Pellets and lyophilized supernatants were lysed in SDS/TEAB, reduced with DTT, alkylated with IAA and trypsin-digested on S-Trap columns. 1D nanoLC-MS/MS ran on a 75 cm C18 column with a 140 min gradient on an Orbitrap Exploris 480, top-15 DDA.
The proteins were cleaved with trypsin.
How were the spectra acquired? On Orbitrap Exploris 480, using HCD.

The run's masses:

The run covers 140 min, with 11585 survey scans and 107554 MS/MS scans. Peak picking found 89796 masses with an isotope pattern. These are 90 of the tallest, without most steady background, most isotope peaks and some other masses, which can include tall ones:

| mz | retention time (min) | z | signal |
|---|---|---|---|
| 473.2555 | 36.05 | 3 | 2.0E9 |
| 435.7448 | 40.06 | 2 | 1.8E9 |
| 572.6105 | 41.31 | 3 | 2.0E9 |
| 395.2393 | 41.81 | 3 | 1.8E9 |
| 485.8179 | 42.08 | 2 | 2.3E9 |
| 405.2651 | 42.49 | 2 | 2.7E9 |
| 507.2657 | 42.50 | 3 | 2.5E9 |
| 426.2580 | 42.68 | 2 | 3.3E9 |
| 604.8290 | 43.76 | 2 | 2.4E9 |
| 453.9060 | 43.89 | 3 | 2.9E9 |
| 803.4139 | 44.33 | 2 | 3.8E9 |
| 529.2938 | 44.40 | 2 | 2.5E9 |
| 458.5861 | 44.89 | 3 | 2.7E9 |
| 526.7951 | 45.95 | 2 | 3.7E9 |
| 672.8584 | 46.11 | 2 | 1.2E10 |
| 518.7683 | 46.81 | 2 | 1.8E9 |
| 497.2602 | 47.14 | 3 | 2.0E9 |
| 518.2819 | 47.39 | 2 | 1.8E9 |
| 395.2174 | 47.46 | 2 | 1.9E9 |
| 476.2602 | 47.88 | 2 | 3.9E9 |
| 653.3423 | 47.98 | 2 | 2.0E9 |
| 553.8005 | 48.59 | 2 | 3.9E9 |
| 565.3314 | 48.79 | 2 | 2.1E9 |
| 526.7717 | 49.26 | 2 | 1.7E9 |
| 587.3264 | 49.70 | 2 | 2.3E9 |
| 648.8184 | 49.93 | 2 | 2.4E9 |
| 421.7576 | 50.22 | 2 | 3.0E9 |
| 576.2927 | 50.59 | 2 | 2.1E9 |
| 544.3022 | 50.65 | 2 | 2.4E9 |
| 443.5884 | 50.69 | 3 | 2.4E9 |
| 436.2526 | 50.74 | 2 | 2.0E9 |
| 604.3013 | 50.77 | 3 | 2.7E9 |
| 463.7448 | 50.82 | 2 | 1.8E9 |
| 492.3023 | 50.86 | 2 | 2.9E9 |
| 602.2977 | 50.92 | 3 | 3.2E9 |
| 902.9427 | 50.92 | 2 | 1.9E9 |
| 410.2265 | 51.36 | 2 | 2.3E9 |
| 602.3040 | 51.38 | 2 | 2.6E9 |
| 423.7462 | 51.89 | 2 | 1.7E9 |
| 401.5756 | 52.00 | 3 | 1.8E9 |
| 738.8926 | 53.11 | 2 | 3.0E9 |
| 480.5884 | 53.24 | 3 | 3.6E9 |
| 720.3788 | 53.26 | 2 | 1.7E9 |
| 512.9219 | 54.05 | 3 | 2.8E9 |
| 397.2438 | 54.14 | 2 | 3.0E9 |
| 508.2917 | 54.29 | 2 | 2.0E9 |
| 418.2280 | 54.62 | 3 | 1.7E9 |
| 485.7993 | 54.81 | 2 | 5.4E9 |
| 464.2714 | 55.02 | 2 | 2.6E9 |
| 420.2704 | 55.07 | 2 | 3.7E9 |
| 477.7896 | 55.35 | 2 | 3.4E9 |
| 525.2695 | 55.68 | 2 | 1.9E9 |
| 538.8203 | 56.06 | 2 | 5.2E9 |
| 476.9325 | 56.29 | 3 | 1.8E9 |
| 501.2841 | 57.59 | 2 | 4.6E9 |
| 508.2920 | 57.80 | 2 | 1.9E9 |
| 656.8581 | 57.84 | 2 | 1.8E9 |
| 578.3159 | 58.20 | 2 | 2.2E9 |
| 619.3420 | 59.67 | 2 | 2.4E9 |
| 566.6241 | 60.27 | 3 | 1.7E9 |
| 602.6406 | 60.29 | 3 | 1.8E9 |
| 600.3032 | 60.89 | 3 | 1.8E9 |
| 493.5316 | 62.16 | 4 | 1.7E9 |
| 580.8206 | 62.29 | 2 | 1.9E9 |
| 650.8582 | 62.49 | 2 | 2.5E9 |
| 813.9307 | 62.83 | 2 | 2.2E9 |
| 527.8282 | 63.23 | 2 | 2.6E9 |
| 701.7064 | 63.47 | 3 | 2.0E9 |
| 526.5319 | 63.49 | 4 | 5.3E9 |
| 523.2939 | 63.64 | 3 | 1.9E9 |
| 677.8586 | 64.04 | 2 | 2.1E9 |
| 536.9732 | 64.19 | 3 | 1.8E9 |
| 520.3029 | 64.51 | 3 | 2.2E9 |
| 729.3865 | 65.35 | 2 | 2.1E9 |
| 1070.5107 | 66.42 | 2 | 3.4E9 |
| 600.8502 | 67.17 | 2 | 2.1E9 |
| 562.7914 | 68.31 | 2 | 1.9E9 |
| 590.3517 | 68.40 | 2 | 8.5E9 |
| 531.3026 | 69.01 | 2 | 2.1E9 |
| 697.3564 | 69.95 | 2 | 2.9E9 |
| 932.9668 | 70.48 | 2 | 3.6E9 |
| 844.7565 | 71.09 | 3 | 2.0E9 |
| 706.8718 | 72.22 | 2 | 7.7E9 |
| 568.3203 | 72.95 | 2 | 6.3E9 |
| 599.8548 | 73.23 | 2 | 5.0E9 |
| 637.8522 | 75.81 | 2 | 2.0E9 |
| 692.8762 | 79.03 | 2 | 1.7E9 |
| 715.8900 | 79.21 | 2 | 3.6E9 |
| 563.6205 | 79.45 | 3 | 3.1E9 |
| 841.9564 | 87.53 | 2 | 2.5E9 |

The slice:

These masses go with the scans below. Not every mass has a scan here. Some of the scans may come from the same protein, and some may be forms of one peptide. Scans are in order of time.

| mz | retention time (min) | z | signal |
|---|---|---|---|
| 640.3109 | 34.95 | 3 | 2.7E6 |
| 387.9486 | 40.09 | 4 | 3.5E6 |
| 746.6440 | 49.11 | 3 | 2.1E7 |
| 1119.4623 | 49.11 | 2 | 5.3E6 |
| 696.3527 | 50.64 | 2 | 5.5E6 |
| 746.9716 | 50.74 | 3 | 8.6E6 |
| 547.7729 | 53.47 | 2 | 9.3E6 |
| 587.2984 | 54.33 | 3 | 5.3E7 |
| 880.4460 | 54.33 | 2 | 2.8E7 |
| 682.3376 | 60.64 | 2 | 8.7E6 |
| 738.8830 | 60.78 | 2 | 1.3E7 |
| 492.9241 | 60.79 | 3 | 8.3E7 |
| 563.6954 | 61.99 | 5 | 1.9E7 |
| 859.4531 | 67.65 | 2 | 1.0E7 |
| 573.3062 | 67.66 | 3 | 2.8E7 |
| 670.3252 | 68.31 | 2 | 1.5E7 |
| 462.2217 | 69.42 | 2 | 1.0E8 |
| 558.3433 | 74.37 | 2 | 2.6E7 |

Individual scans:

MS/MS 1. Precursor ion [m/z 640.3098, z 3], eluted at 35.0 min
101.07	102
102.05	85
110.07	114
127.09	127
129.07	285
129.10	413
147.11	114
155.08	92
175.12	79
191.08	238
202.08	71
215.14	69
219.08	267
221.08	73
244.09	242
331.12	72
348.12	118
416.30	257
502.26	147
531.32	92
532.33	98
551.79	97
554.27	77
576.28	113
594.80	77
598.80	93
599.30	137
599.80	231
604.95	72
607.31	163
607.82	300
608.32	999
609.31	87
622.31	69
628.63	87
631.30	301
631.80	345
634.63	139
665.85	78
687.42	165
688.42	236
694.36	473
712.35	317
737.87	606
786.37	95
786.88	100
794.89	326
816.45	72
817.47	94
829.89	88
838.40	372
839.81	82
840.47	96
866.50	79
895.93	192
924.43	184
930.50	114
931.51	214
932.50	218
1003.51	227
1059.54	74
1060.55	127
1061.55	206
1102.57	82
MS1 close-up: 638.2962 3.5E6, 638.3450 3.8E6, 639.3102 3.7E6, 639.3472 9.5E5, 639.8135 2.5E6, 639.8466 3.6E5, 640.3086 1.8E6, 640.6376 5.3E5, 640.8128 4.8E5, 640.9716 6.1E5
Suggested sequence: AGDSNSGDIVYKGTHNQR, 90%
Annotated peaks:
737.87 y13++
694.36 y12++
838.40 y15++
794.89 y14++
712.35 y6
129.07 b2
244.09 b3
1003.51 y8
895.93 y16++
924.43 y17++
502.26 y8++
634.63 precursor-NH3+++
110.07 imm H
101.07 a2
551.79 y9++
786.37 y14-NH3++
829.89 y15-NH3++
1102.57 y9
175.12 y1
665.85 y11++
554.27 y4
331.12 b4
Further peaks fit a co-eluting peptide: M[+15.9949]AENEGVDIRK/2 at m/z 639.31, with y1 147.11, b2 219.08, b3 348.12, y3 416.30, y6 687.42, y7 816.45, y8 930.50, y9 1059.54

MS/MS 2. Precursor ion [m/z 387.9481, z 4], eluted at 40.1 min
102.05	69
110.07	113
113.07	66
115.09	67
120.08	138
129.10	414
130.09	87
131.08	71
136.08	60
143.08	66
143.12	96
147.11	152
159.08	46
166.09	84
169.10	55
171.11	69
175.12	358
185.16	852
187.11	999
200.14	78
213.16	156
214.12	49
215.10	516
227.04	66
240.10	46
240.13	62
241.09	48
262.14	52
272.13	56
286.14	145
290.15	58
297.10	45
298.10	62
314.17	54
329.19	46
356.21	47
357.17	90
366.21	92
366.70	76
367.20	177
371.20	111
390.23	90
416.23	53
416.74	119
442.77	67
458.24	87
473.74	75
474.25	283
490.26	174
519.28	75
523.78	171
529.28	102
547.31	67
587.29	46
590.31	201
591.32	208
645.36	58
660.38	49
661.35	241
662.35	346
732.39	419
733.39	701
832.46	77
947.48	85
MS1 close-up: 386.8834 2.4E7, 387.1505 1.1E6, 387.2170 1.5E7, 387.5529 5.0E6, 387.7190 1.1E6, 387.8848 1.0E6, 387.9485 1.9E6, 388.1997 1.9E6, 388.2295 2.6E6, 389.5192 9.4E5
Suggested sequence: GTEEVHVHAVTVDR, 90%
Annotated peaks:
175.12 y1
490.26 y4
110.07 imm H
371.20 y3-H2O
131.08 a2
102.05 imm E
290.15 y2
272.13 y2-H2O
159.08 b2
Further peaks fit a co-eluting peptide: LVDVAAAEKDK/3 at m/z 386.88, with y1 147.11, b2 213.16, y2 262.14, y3 390.23, y4 519.28, y5 590.31, y6 661.35, y7 732.39

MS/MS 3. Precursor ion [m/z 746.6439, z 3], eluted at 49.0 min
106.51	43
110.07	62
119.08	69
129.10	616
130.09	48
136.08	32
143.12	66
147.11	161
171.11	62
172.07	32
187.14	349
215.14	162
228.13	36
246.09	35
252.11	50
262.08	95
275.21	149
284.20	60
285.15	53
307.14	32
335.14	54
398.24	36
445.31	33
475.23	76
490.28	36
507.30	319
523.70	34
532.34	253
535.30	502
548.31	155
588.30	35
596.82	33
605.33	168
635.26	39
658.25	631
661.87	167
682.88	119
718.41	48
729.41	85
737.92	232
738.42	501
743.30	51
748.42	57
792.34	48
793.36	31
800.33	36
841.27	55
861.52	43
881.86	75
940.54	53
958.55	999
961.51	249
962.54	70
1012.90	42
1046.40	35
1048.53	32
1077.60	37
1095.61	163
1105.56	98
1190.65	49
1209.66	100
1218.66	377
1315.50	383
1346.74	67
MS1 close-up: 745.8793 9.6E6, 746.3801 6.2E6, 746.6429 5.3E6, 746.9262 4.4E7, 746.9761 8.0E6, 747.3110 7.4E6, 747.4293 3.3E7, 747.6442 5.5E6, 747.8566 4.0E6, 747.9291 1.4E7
Suggested sequence: TLTC[+57.0215]YNGIPGDGC[+57.0215]GHC[+57.0215]PAC[+57.0215]K, 99%
Annotated peaks:
658.25 y12++
129.10 y1-H2O
1315.50 y12
187.14 a2
215.14 b2
147.11 y1
475.23 y4
881.86 y16++
110.07 imm H
335.14 internal-YNG
285.15 internal-NGI
743.30 y14++
792.34 b7-H2O
130.09 y1-NH3
635.26 y5
800.33 y15++
1046.40 y9
523.70 y9++
136.08 imm Y
307.14 y2
Further peaks fit a co-eluting peptide: GLLNHPLTDSGLKK/2 at m/z 746.93, with b2 171.11, y2 275.21, b3 284.20, b4 398.24, y4 445.31, y5 532.34, b5 535.30, y7 748.42, y9 958.55, b9 961.51, y10 1095.61, b11 1105.56, y11 1209.66, b13 1346.74

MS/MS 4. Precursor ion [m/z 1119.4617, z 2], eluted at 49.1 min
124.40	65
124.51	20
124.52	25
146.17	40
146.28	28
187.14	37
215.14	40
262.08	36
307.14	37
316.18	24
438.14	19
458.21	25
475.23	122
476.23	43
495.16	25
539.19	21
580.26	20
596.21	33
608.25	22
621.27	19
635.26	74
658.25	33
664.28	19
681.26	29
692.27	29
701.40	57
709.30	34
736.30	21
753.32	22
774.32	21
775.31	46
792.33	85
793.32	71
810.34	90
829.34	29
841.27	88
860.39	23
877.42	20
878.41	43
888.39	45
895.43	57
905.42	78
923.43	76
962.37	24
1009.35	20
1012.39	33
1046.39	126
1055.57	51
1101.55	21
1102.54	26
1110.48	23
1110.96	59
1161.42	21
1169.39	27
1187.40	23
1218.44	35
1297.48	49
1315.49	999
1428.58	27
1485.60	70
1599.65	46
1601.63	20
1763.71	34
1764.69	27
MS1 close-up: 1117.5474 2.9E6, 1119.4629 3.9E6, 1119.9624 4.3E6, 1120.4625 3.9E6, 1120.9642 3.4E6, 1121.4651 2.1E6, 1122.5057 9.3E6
The same neutral mass as scan 3, at another charge and at about the same time. Shared peaks include that scan's b2, y2, y4, y5, y9, y12 and y12++.
Suggested sequence: TLTC[+57.0215]YNGIPGDGC[+57.0215]GHC[+57.0215]PAC[+57.0215]K, 99%
Annotated peaks:
1315.49 y12
1046.39 y9
475.23 y4
810.34 b7
792.33 b7-H2O
905.42 b8-H2O
923.43 b8
635.26 y5
793.32 b7-NH3
1485.60 y14
895.43 a8
1297.48 y12-H2O
1599.65 y15
215.14 b2
187.14 a2
307.14 y2
262.08 internal-TC[+57.0215]
1218.44 y11
1012.39 y18++
658.25 y12++
829.34 y7
1428.58 y13
458.21 b4-H2O
495.16 internal-C[+57.0215]YNG
316.18 b3
753.32 b6
736.30 b6-NH3
1161.42 y10
539.19 internal-TC[+57.0215]YN
621.27 b5-H2O
438.14 internal-C[+57.0215]YN

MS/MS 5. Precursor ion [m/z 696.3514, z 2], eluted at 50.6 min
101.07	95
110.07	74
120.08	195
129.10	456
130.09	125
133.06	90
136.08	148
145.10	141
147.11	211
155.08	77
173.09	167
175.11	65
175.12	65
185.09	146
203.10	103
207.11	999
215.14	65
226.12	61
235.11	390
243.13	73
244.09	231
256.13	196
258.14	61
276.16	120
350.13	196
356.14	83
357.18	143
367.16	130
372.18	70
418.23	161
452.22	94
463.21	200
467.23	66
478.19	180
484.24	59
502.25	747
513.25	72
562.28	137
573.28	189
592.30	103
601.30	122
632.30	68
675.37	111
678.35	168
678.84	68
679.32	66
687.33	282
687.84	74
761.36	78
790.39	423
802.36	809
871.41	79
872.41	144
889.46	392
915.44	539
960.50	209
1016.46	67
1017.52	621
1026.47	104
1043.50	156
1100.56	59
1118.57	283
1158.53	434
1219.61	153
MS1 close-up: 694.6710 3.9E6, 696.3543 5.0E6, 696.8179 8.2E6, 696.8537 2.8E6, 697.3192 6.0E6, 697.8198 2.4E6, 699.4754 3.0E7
Suggested sequence: ATTTGAVDLVNSDK, 99%
Annotated peaks:
1017.52 y10
129.10 y1-H2O
790.39 y7
889.46 y8
1118.57 y11
147.11 y1
960.50 y9
463.21 y4
256.13 b3-H2O
173.09 b2
1219.61 y12
357.18 b4-H2O
145.10 a2
562.28 y5
130.09 y1-NH3
601.30 y12-H2O++
675.37 y6
155.08 b2-H2O
687.84 precursor-NH3++
1100.56 y11-H2O

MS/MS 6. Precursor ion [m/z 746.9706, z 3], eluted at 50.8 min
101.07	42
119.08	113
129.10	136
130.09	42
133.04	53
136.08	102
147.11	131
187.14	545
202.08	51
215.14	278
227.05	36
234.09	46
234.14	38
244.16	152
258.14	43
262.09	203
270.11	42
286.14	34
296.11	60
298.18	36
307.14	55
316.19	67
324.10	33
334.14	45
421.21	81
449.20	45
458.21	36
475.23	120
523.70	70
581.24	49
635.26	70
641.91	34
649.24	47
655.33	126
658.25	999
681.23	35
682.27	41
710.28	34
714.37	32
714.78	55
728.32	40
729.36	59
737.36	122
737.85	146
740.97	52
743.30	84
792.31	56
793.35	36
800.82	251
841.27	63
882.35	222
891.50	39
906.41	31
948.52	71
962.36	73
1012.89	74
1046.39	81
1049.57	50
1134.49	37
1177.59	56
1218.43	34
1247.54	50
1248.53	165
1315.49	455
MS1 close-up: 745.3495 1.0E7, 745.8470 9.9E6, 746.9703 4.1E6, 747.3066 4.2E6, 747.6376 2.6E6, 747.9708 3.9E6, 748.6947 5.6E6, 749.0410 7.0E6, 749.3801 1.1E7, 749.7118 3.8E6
Against scan 3, the neutral mass is about 0.98 Da heavier. The peaks in common include that scan's y2, y4, y5, y9, y9++, y12, y12++ and y14++. Shifted by that mass, divided by the ion's charge: that scan's y15++ to 800.82, y16++ to 882.35.
Suggested sequence: TLTC[+57.0215]YN[+0.9840]GIPGDGC[+57.0215]GHC[+57.0215]PAC[+57.0215]K, 99%
Annotated peaks:
658.25 y12++
187.14 a2
1315.49 y12
215.14 b2
800.82 y15++
882.35 y16++
262.09 internal-TC[+57.0215]
129.10 y1-H2O
147.11 y1
475.23 y4
136.08 imm Y
743.30 y14++
1046.39 y9
1012.89 y18++
962.36 y17++
635.26 y5
523.70 y9++
316.19 b3
296.11 internal-C[+57.0215]Y-CO
792.31 y15-NH3++
307.14 y2
133.04 imm C(cam)
740.97 precursor-H2O+++
649.24 y12-H2O++
234.09 internal-TC[+57.0215]-CO
449.20 internal-YN[+0.9840]GI
270.11 internal-PGD
130.09 y1-NH3
298.18 b3-H2O
458.21 b4-H2O
641.91 y17+++
1218.43 y11
286.14 internal-N[+0.9840]GI
324.10 internal-C[+57.0215]Y

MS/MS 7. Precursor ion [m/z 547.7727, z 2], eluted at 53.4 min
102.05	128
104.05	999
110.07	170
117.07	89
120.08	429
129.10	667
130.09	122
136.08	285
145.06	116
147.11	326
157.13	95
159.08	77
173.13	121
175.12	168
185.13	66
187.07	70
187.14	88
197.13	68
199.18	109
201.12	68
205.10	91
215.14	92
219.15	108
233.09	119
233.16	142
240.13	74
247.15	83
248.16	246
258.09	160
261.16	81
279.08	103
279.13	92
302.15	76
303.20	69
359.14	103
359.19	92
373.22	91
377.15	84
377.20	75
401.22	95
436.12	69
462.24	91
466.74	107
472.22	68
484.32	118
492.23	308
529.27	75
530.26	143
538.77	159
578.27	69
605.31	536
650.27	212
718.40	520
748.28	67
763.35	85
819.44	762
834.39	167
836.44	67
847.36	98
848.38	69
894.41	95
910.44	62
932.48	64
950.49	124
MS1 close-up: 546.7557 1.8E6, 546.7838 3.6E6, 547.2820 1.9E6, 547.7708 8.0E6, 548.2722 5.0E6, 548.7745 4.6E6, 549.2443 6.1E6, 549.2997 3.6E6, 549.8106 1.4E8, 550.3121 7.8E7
Suggested sequence: GSMTLIDETK, 99%
Annotated peaks:
104.05 imm M
819.44 y7
129.10 y1-H2O
605.31 y5
718.40 y6
147.11 y1
492.23 y4
248.16 y2
258.09 b3-H2O
538.77 precursor-H2O++
102.05 imm E
950.49 y8
130.09 y1-NH3
233.09 internal-MT
145.06 b2
466.74 y8-H2O++
359.14 b4-H2O
401.22 y7-H2O++
215.14 internal-TL
359.19 y3-H2O
205.10 internal-MT-CO
117.07 a2
187.14 internal-TL-CO
377.15 b4
377.20 y3
472.22 b5-H2O
197.13 internal-TL-H2O
932.48 y8-H2O

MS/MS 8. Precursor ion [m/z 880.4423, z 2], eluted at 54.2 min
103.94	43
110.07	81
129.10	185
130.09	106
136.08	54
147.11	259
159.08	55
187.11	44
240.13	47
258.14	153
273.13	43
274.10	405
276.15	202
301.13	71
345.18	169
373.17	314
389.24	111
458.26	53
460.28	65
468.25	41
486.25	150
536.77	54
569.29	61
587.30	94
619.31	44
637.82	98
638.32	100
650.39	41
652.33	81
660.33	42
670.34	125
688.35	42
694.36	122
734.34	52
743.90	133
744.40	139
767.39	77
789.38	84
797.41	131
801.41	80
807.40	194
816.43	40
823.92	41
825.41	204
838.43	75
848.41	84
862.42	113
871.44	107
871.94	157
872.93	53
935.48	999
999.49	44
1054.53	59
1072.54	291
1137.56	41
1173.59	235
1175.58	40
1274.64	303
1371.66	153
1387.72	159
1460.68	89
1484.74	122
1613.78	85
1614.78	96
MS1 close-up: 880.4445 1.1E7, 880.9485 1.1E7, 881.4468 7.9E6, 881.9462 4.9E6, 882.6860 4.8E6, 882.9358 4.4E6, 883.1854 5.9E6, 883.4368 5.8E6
Suggested sequence: SADVLTTHPAGSYALEK, 99%
Annotated peaks:
935.48 y9
274.10 b3
373.17 b4
1274.64 y12
1072.54 y10
147.11 y1
1173.59 y11
825.41 b8
276.15 y2
807.40 b16++
129.10 y1-H2O
345.18 a4
1387.72 y13
871.94 precursor-NH3++
1371.66 b14
258.14 y2-H2O
486.25 b5
744.40 y14++ isotope
743.90 y14++
797.41 a8
670.34 b7-H2O
694.36 y13++
1484.74 b15
389.24 y3
871.44 precursor-H2O++
130.09 y1-NH3
638.32 y12++ isotope
637.82 y12++
1614.78 b16 isotope
587.30 b6
1613.78 b16
110.07 imm H
801.41 y15++
767.39 y7
838.43 y8
460.28 y4
1054.53 y10-H2O
159.08 b2
536.77 y10++
136.08 imm Y
458.26 a5
688.35 b7
468.25 y9++
1137.56 b12

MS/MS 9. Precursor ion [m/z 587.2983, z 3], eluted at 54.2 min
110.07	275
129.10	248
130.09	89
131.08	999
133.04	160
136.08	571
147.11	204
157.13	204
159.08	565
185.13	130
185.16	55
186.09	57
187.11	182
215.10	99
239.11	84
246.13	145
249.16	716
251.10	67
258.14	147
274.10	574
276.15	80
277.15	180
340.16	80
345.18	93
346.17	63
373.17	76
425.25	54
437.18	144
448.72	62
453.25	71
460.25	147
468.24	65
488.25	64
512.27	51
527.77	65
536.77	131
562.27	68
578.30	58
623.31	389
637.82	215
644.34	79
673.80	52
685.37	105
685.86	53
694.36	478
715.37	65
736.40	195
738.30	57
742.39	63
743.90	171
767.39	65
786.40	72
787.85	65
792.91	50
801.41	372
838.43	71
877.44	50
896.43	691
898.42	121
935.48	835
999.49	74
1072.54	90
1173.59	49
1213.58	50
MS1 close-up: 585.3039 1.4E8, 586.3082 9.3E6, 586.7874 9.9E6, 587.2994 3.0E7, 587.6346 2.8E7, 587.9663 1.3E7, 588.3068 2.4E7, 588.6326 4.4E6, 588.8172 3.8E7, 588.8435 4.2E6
Same neutral mass as scan 8, at another charge and at about the same time. The peaks in common include that scan's y9++, y10, y10++, y11, y12++, y13++, y14++ and y15++.
Suggested sequence: SADVLTTHPAGSYALEK, 99%
Annotated peaks:
131.08 a2
935.48 y9
274.10 b3
136.08 imm Y
159.08 b2
694.36 y13++
801.41 y15++
110.07 imm H
129.10 y1-H2O
637.82 y12++
147.11 y1
157.13 internal-AL-CO
187.11 internal-DV-CO
743.90 y14++
258.14 y2-H2O
536.77 y10++
185.13 internal-AL
215.10 internal-DV
345.18 a4
1072.54 y10
130.09 y1-NH3
239.11 internal-TH
276.15 y2
340.16 internal-TTH
373.17 b4
838.43 y8
453.25 internal-LTTH
251.10 internal-SY
767.39 y7
468.24 y9++
527.77 y10-H2O++
488.25 b10-H2O++
1173.59 y11
Further peaks fit a co-eluting peptide: YIC[+57.0215]IYGGAQK/2 at m/z 586.79, with b2 277.15, b3 437.18, y5 460.25, y6 623.31, y7 736.40, y8 896.43

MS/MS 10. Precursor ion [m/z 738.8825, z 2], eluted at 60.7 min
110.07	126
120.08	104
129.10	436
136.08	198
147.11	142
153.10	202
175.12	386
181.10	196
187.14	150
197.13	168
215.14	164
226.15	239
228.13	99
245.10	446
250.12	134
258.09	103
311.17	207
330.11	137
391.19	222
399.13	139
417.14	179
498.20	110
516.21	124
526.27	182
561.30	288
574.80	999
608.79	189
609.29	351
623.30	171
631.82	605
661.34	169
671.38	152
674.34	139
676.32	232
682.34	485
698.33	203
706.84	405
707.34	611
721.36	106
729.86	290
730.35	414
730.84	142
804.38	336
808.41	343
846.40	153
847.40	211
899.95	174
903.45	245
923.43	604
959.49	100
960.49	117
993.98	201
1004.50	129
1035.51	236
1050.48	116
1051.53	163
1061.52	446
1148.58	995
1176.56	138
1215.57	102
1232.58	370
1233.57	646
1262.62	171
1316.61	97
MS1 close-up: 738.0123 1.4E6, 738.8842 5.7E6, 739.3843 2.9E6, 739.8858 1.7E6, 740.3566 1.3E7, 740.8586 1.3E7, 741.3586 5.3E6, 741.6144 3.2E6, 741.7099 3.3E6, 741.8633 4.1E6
Suggested sequence: ITNPKDFWNVSR, 99%
Annotated peaks:
574.80 y9++
1148.58 y9
631.82 y10++
923.43 y7
682.34 y11++
175.12 y1
808.41 y6
391.19 internal-KDF
311.17 b3-H2O
526.27 y8++
623.30 y10-NH3++
1262.62 y10
661.34 y5
197.13 b2-H2O
215.14 b2
1051.53 y8
187.14 a2
120.08 imm F

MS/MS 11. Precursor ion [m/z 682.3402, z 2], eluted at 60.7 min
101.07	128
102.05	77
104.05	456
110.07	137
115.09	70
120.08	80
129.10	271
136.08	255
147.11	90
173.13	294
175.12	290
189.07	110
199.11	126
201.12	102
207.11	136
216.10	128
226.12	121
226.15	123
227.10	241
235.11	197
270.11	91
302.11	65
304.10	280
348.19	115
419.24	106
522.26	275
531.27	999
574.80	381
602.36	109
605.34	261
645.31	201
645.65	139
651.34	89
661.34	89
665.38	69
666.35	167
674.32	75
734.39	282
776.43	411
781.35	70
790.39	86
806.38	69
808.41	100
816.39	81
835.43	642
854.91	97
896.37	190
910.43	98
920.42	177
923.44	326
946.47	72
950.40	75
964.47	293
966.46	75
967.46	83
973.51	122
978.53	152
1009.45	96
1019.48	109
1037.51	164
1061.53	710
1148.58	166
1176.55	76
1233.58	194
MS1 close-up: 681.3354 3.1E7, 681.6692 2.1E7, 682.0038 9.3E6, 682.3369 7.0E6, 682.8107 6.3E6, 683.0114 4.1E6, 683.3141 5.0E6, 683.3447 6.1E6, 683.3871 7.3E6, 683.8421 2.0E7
Compared with scan 10, the neutral mass is about 113.08 Da lighter. The peaks in common include that scan's y1, y5, y6, y7, y9 and y9++.
Suggested sequence: TNPKDFWNVSR, 85%; else other, 15%
Annotated peaks:
574.80 y9++
923.44 y7
175.12 y1
1148.58 y9
216.10 b2
808.41 y6
661.34 y5
790.39 y6-H2O
120.08 imm F

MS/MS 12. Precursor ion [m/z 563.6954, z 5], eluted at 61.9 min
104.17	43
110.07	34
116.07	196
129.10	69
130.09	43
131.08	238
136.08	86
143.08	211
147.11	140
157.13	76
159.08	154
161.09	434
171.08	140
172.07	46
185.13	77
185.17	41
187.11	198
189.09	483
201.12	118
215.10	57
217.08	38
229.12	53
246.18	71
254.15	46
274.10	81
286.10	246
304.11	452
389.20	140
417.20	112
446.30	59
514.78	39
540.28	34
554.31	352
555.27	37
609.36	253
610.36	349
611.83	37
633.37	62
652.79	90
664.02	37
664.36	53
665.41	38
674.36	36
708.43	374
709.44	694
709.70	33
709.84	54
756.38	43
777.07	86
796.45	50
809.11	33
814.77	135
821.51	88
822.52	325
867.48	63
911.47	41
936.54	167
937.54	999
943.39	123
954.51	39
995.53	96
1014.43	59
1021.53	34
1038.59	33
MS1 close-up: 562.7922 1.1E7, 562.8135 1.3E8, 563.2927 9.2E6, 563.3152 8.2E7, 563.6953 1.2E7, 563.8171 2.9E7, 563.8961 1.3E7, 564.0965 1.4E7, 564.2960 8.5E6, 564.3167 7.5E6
Compared with scan 9, the neutral mass is about 1054.57 Da heavier. The peaks in common include scan 9's b2, b3 and y1. Shifted by that mass, divided by the ion's charge: scan 9's y9++ to 995.53 (y18++ here).
Suggested sequence: SADVLTTHPAGSYALEKDDKDQLVLK, 90%
Annotated peaks:
131.08 a2
159.08 b2
147.11 y1
814.77 y22+++
995.53 y18++
777.07 y21+++
136.08 imm Y
274.10 b3
129.10 y1-H2O
664.36 y18+++ isotope
130.09 y1-NH3
911.47 y16++
664.02 y18+++
110.07 imm H
709.70 y19+++
Further peaks fit a co-eluting peptide: STDIVYTVVK/2 at m/z 562.81, with b2 189.09, y2 246.18, b3 304.11, b4 417.20, y5 609.36, y6 708.43, y7 821.51, y8 936.54

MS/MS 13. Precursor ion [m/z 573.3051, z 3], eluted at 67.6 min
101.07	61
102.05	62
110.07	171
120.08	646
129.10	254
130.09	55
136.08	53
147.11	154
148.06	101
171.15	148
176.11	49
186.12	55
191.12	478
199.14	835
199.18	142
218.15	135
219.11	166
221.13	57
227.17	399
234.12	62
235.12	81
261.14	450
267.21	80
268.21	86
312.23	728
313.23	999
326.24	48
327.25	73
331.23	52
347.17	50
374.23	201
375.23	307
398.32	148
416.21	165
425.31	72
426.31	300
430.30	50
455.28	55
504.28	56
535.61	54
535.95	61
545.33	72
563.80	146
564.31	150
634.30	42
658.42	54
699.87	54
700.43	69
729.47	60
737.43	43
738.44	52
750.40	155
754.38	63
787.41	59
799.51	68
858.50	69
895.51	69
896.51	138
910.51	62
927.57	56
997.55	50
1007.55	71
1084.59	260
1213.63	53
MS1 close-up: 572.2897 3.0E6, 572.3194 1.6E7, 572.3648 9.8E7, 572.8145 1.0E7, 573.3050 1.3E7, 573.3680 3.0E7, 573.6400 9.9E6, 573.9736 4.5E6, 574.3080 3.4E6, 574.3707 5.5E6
Suggested sequence: AFTGKEPEEALDVIAK, 99%
Annotated peaks:
120.08 imm F
191.12 a2
1084.59 y10
129.10 y1-H2O
219.11 b2
416.21 internal-TGKE
750.40 y14++
147.11 y1
218.15 y2
545.33 y5
858.50 y8
102.05 imm E
130.09 y1-NH3
658.42 y6
699.87 y13++
1213.63 y11
331.23 y3
430.30 y4
Further peaks fit a co-eluting peptide: FAQVINNLVK/2 at m/z 573.34, with b3 347.17, y6 700.43, b7 787.41, y8 927.57

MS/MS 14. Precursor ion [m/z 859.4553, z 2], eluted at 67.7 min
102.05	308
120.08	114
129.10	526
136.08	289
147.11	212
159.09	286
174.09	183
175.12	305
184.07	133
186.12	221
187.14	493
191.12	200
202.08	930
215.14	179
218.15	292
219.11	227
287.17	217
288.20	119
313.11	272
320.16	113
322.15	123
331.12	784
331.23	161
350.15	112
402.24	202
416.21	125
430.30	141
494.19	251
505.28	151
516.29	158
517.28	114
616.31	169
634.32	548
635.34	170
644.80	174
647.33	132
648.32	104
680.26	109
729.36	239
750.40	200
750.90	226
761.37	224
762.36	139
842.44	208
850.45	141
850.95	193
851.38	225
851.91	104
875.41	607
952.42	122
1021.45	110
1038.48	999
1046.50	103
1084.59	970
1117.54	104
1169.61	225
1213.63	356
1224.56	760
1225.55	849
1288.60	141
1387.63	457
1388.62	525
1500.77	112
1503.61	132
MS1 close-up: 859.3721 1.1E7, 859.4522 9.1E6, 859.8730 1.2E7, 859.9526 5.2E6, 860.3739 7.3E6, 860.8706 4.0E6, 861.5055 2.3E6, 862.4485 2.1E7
The same neutral mass as scan 13, at another charge and at about the same time. The peaks in common include scan 13's b2, y1, y2, y3, y4, y10, y11 and y14++.
Suggested sequence: AFTGKEPEEALDVIAK, 99%
Annotated peaks:
1084.59 y10
634.32 b6
129.10 y1-H2O
1213.63 y11
102.05 imm E
218.15 y2
219.11 b2
750.90 y14++ isotope
287.17 internal-TGK
147.11 y1
191.12 a2
750.40 y14++
850.95 precursor-H2O++ isotope
644.80 b12++
616.31 b6-H2O
331.23 y3
505.28 b5
1288.60 b12
850.45 precursor-H2O++
430.30 y4
416.21 internal-TGKE
120.08 imm F
320.16 b3
1500.77 b14
Further peaks fit a co-eluting peptide: NSEYWYNNMNNIR/2 at m/z 859.37, with y1 175.12, b2 202.08, y2 288.20, b3 331.12, y3 402.24, b4 494.19, y4 516.29, y5 647.33, y6 761.37, y7 875.41, y8 1038.48, y9 1224.56

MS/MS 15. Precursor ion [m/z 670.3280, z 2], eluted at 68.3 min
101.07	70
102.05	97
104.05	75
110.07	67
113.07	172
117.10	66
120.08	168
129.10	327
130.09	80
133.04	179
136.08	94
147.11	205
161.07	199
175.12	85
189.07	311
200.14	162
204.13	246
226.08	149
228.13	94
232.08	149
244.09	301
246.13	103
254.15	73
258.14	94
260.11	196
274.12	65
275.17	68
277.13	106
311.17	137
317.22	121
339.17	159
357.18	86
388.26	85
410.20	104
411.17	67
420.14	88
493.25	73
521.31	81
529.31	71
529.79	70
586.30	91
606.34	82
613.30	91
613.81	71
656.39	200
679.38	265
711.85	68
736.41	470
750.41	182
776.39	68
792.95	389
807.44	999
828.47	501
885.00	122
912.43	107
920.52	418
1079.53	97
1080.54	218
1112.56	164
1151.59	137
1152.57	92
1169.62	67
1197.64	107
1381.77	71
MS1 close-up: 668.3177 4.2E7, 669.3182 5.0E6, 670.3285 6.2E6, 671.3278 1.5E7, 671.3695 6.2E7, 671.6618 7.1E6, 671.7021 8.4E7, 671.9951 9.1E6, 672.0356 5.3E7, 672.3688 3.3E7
Suggested sequence: GMAC[+57.0215]LGAGTGFIGK, 99%
Annotated peaks:
807.44 y9
920.52 y10
129.10 y1-H2O
189.07 b2
679.38 y7
204.13 y2
1080.54 y11
147.11 y1
161.07 a2
260.11 b3
750.41 y8
133.04 imm C(cam)
120.08 imm F
1151.59 y12
317.22 y3
420.14 b4
521.31 y5
130.09 y1-NH3
104.05 imm M

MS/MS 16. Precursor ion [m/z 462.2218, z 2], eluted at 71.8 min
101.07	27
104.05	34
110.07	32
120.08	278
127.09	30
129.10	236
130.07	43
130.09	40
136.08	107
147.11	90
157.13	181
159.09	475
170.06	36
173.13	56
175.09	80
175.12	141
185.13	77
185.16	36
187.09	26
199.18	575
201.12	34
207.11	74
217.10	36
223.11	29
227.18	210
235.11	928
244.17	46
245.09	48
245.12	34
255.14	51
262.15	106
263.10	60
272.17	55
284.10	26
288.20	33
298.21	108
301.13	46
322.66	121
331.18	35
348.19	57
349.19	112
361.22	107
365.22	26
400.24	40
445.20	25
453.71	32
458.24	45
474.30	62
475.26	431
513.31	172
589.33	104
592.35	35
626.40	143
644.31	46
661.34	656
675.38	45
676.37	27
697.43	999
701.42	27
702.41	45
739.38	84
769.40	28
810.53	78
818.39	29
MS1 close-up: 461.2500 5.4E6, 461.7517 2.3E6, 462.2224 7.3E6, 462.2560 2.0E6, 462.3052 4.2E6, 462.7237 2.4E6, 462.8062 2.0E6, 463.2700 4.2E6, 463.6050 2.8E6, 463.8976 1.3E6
Suggested sequence: DFWNVSR, 99%
Annotated peaks:
235.11 a2
661.34 y5
159.09 imm W
475.26 y4
120.08 imm F
175.12 y1
322.66 y5-NH3++
361.22 y3
262.15 y2
263.10 b2
245.09 b2-H2O
644.31 y5-NH3
301.13 internal-WN
458.24 y4-NH3
331.18 y5++
245.12 y2-NH3
453.71 precursor-NH3++
Further peaks fit a co-eluting peptide: IIAILQPR/2 at m/z 462.30, with b2 227.18, y2 272.17, b3 298.21, y4 513.31, y5 626.40, y6 697.43

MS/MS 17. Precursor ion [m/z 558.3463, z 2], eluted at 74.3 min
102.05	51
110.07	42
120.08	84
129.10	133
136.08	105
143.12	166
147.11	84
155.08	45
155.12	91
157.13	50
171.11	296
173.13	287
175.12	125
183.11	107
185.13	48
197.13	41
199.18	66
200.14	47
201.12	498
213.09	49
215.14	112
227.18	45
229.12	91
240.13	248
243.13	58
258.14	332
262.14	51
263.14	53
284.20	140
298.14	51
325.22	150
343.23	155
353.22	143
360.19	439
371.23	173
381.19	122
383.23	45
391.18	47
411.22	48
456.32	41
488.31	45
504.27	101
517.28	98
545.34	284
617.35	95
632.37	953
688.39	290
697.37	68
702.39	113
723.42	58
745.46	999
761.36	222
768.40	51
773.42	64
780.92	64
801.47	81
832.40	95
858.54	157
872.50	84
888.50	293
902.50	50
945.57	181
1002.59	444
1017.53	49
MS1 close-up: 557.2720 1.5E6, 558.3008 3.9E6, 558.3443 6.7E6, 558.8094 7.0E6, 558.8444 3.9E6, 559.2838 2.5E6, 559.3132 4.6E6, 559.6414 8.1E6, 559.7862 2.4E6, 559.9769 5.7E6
Suggested sequence: IGSILSGSIIR, 90%
Annotated peaks:
745.46 y7
632.37 y6
201.12 internal-SI
1002.59 y10
258.14 b3
171.11 b2
173.13 internal-SI-CO
545.34 y5
240.13 b3-H2O
945.57 y9
371.23 b4
143.12 a2
858.54 y8
343.23 a4
353.22 b4-H2O
175.12 y1
183.11 internal-SI-H2O
199.18 internal-IL-CO
227.18 internal-IL
Further peaks fit a co-eluting peptide: EVSIALLEDK/2 at m/z 558.81, with y1 147.11, b2 229.12, y2 262.14, y3 391.18, y4 504.27, y5 617.35, y6 688.39, y7 801.47, y8 888.50

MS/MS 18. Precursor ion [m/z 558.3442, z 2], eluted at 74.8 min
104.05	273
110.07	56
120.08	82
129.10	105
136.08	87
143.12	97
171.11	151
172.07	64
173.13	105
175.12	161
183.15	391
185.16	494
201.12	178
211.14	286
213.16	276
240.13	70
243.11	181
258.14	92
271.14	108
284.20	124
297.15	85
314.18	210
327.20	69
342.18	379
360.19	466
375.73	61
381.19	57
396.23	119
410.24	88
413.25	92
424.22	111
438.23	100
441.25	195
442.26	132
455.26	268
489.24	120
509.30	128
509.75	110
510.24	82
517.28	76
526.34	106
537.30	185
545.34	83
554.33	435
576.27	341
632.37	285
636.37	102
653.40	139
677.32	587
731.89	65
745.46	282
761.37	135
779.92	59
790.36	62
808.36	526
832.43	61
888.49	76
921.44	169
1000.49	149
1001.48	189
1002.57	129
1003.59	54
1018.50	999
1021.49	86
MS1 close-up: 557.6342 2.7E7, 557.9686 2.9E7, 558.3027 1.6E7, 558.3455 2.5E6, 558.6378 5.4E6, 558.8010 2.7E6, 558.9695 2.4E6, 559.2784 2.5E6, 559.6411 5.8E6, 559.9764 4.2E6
The same precursor as scan 17 and at about the same time. Recurring here: scan 17's b2, b3, y1, y5, y6 and y7.
Suggested sequence: IGSILSGSIIR, 90%
Annotated peaks:
632.37 y6
745.46 y7
175.12 y1
171.11 b2
143.12 a2
258.14 b3
545.34 y5
240.13 b3-H2O
Further peaks fit a co-eluting peptide: IVAGNVVPLMTSEGQR/3 at m/z 557.63, with b2 213.16, b3 284.20, b5 455.26, y4 489.24, b6 554.33, y5 576.27, b7 653.40, y6 677.32, y7 808.36, y8 921.44, y9 1018.50

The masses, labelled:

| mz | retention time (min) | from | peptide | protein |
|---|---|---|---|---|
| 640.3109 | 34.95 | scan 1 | AGDSNSGDIVYKGTHNQR | TonB-dependent receptor (A0AAQ0LKZ7) |
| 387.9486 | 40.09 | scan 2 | GTEEVHVHAVTVDR | Adenosine kinase (A0A412Y7Z3) |
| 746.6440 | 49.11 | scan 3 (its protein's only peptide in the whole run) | TLTC[+57.0215]YNGIPGDGC[+57.0215]GHC[+57.0215]PAC[+57.0215]K | queC (rests on one peptide) |
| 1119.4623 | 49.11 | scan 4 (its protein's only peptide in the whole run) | TLTC[+57.0215]YNGIPGDGC[+57.0215]GHC[+57.0215]PAC[+57.0215]K | queC (rests on one peptide) |
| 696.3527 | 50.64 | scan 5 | ATTTGAVDLVNSDK | TonB-dependent receptor (A0AAQ0LKZ7) |
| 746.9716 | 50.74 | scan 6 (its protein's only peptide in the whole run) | TLTC[+57.0215]YN[+0.9840]GIPGDGC[+57.0215]GHC[+57.0215]PAC[+57.0215]K | queC (rests on one peptide) |
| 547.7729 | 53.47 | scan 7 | GSMTLIDETK | Adenosine kinase (A0A412Y7Z3) |
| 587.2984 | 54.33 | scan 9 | SADVLTTHPAGSYALEK | Chromosome partition protein Smc (A0AAQ0LMA8) |
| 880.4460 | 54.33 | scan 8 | SADVLTTHPAGSYALEK | Chromosome partition protein Smc (A0AAQ0LMA8) |
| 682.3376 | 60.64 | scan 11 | TNPKDFWNVSR | Chromosome partition protein Smc (A0AAQ0LMA8) |
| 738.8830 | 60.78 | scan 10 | ITNPKDFWNVSR | Chromosome partition protein Smc (A0AAQ0LMA8) |
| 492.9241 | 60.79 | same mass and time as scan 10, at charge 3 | ITNPKDFWNVSR | Chromosome partition protein Smc (A0AAQ0LMA8) |
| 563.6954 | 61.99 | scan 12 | SADVLTTHPAGSYALEKDDKDQLVLK | Chromosome partition protein Smc (A0AAQ0LMA8) |
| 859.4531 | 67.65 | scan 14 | AFTGKEPEEALDVIAK | Adenosine kinase (A0A412Y7Z3) |
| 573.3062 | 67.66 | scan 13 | AFTGKEPEEALDVIAK | Adenosine kinase (A0A412Y7Z3) |
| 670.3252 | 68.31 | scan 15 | GMAC[+57.0215]LGAGTGFIGK | Adenosine kinase (A0A412Y7Z3) |
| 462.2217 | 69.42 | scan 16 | DFWNVSR | Chromosome partition protein Smc (A0AAQ0LMA8) |
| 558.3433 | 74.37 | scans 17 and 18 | IGSILSGSIIR | Adenosine kinase (A0A412Y7Z3) |

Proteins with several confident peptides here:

- Scans 1 and 5: 2 peptides of TonB-dependent receptor (DWX27_16270, A0AAQ0LKZ7, Bacteroides intestinalis). These scans cover residues 145-158 and 902-919 of its 1077 residues.
- Scans 2, 7, 13, 14, 15, 17 and 18: 5 peptides of Adenosine kinase (DWW10_12470, A0A412Y7Z3, Bacteroides intestinalis). These scans cover residues 32-41, 68-81, 217-232, 251-264 and 295-305 of its 326 residues.
- Scans 8, 9, 10, 11, 12 and 16: 5 peptides of Chromosome partition protein Smc (DWX27_11250, A0AAQ0LMA8, Bacteroides intestinalis). These scans cover residues 248-285 of its 292 residues.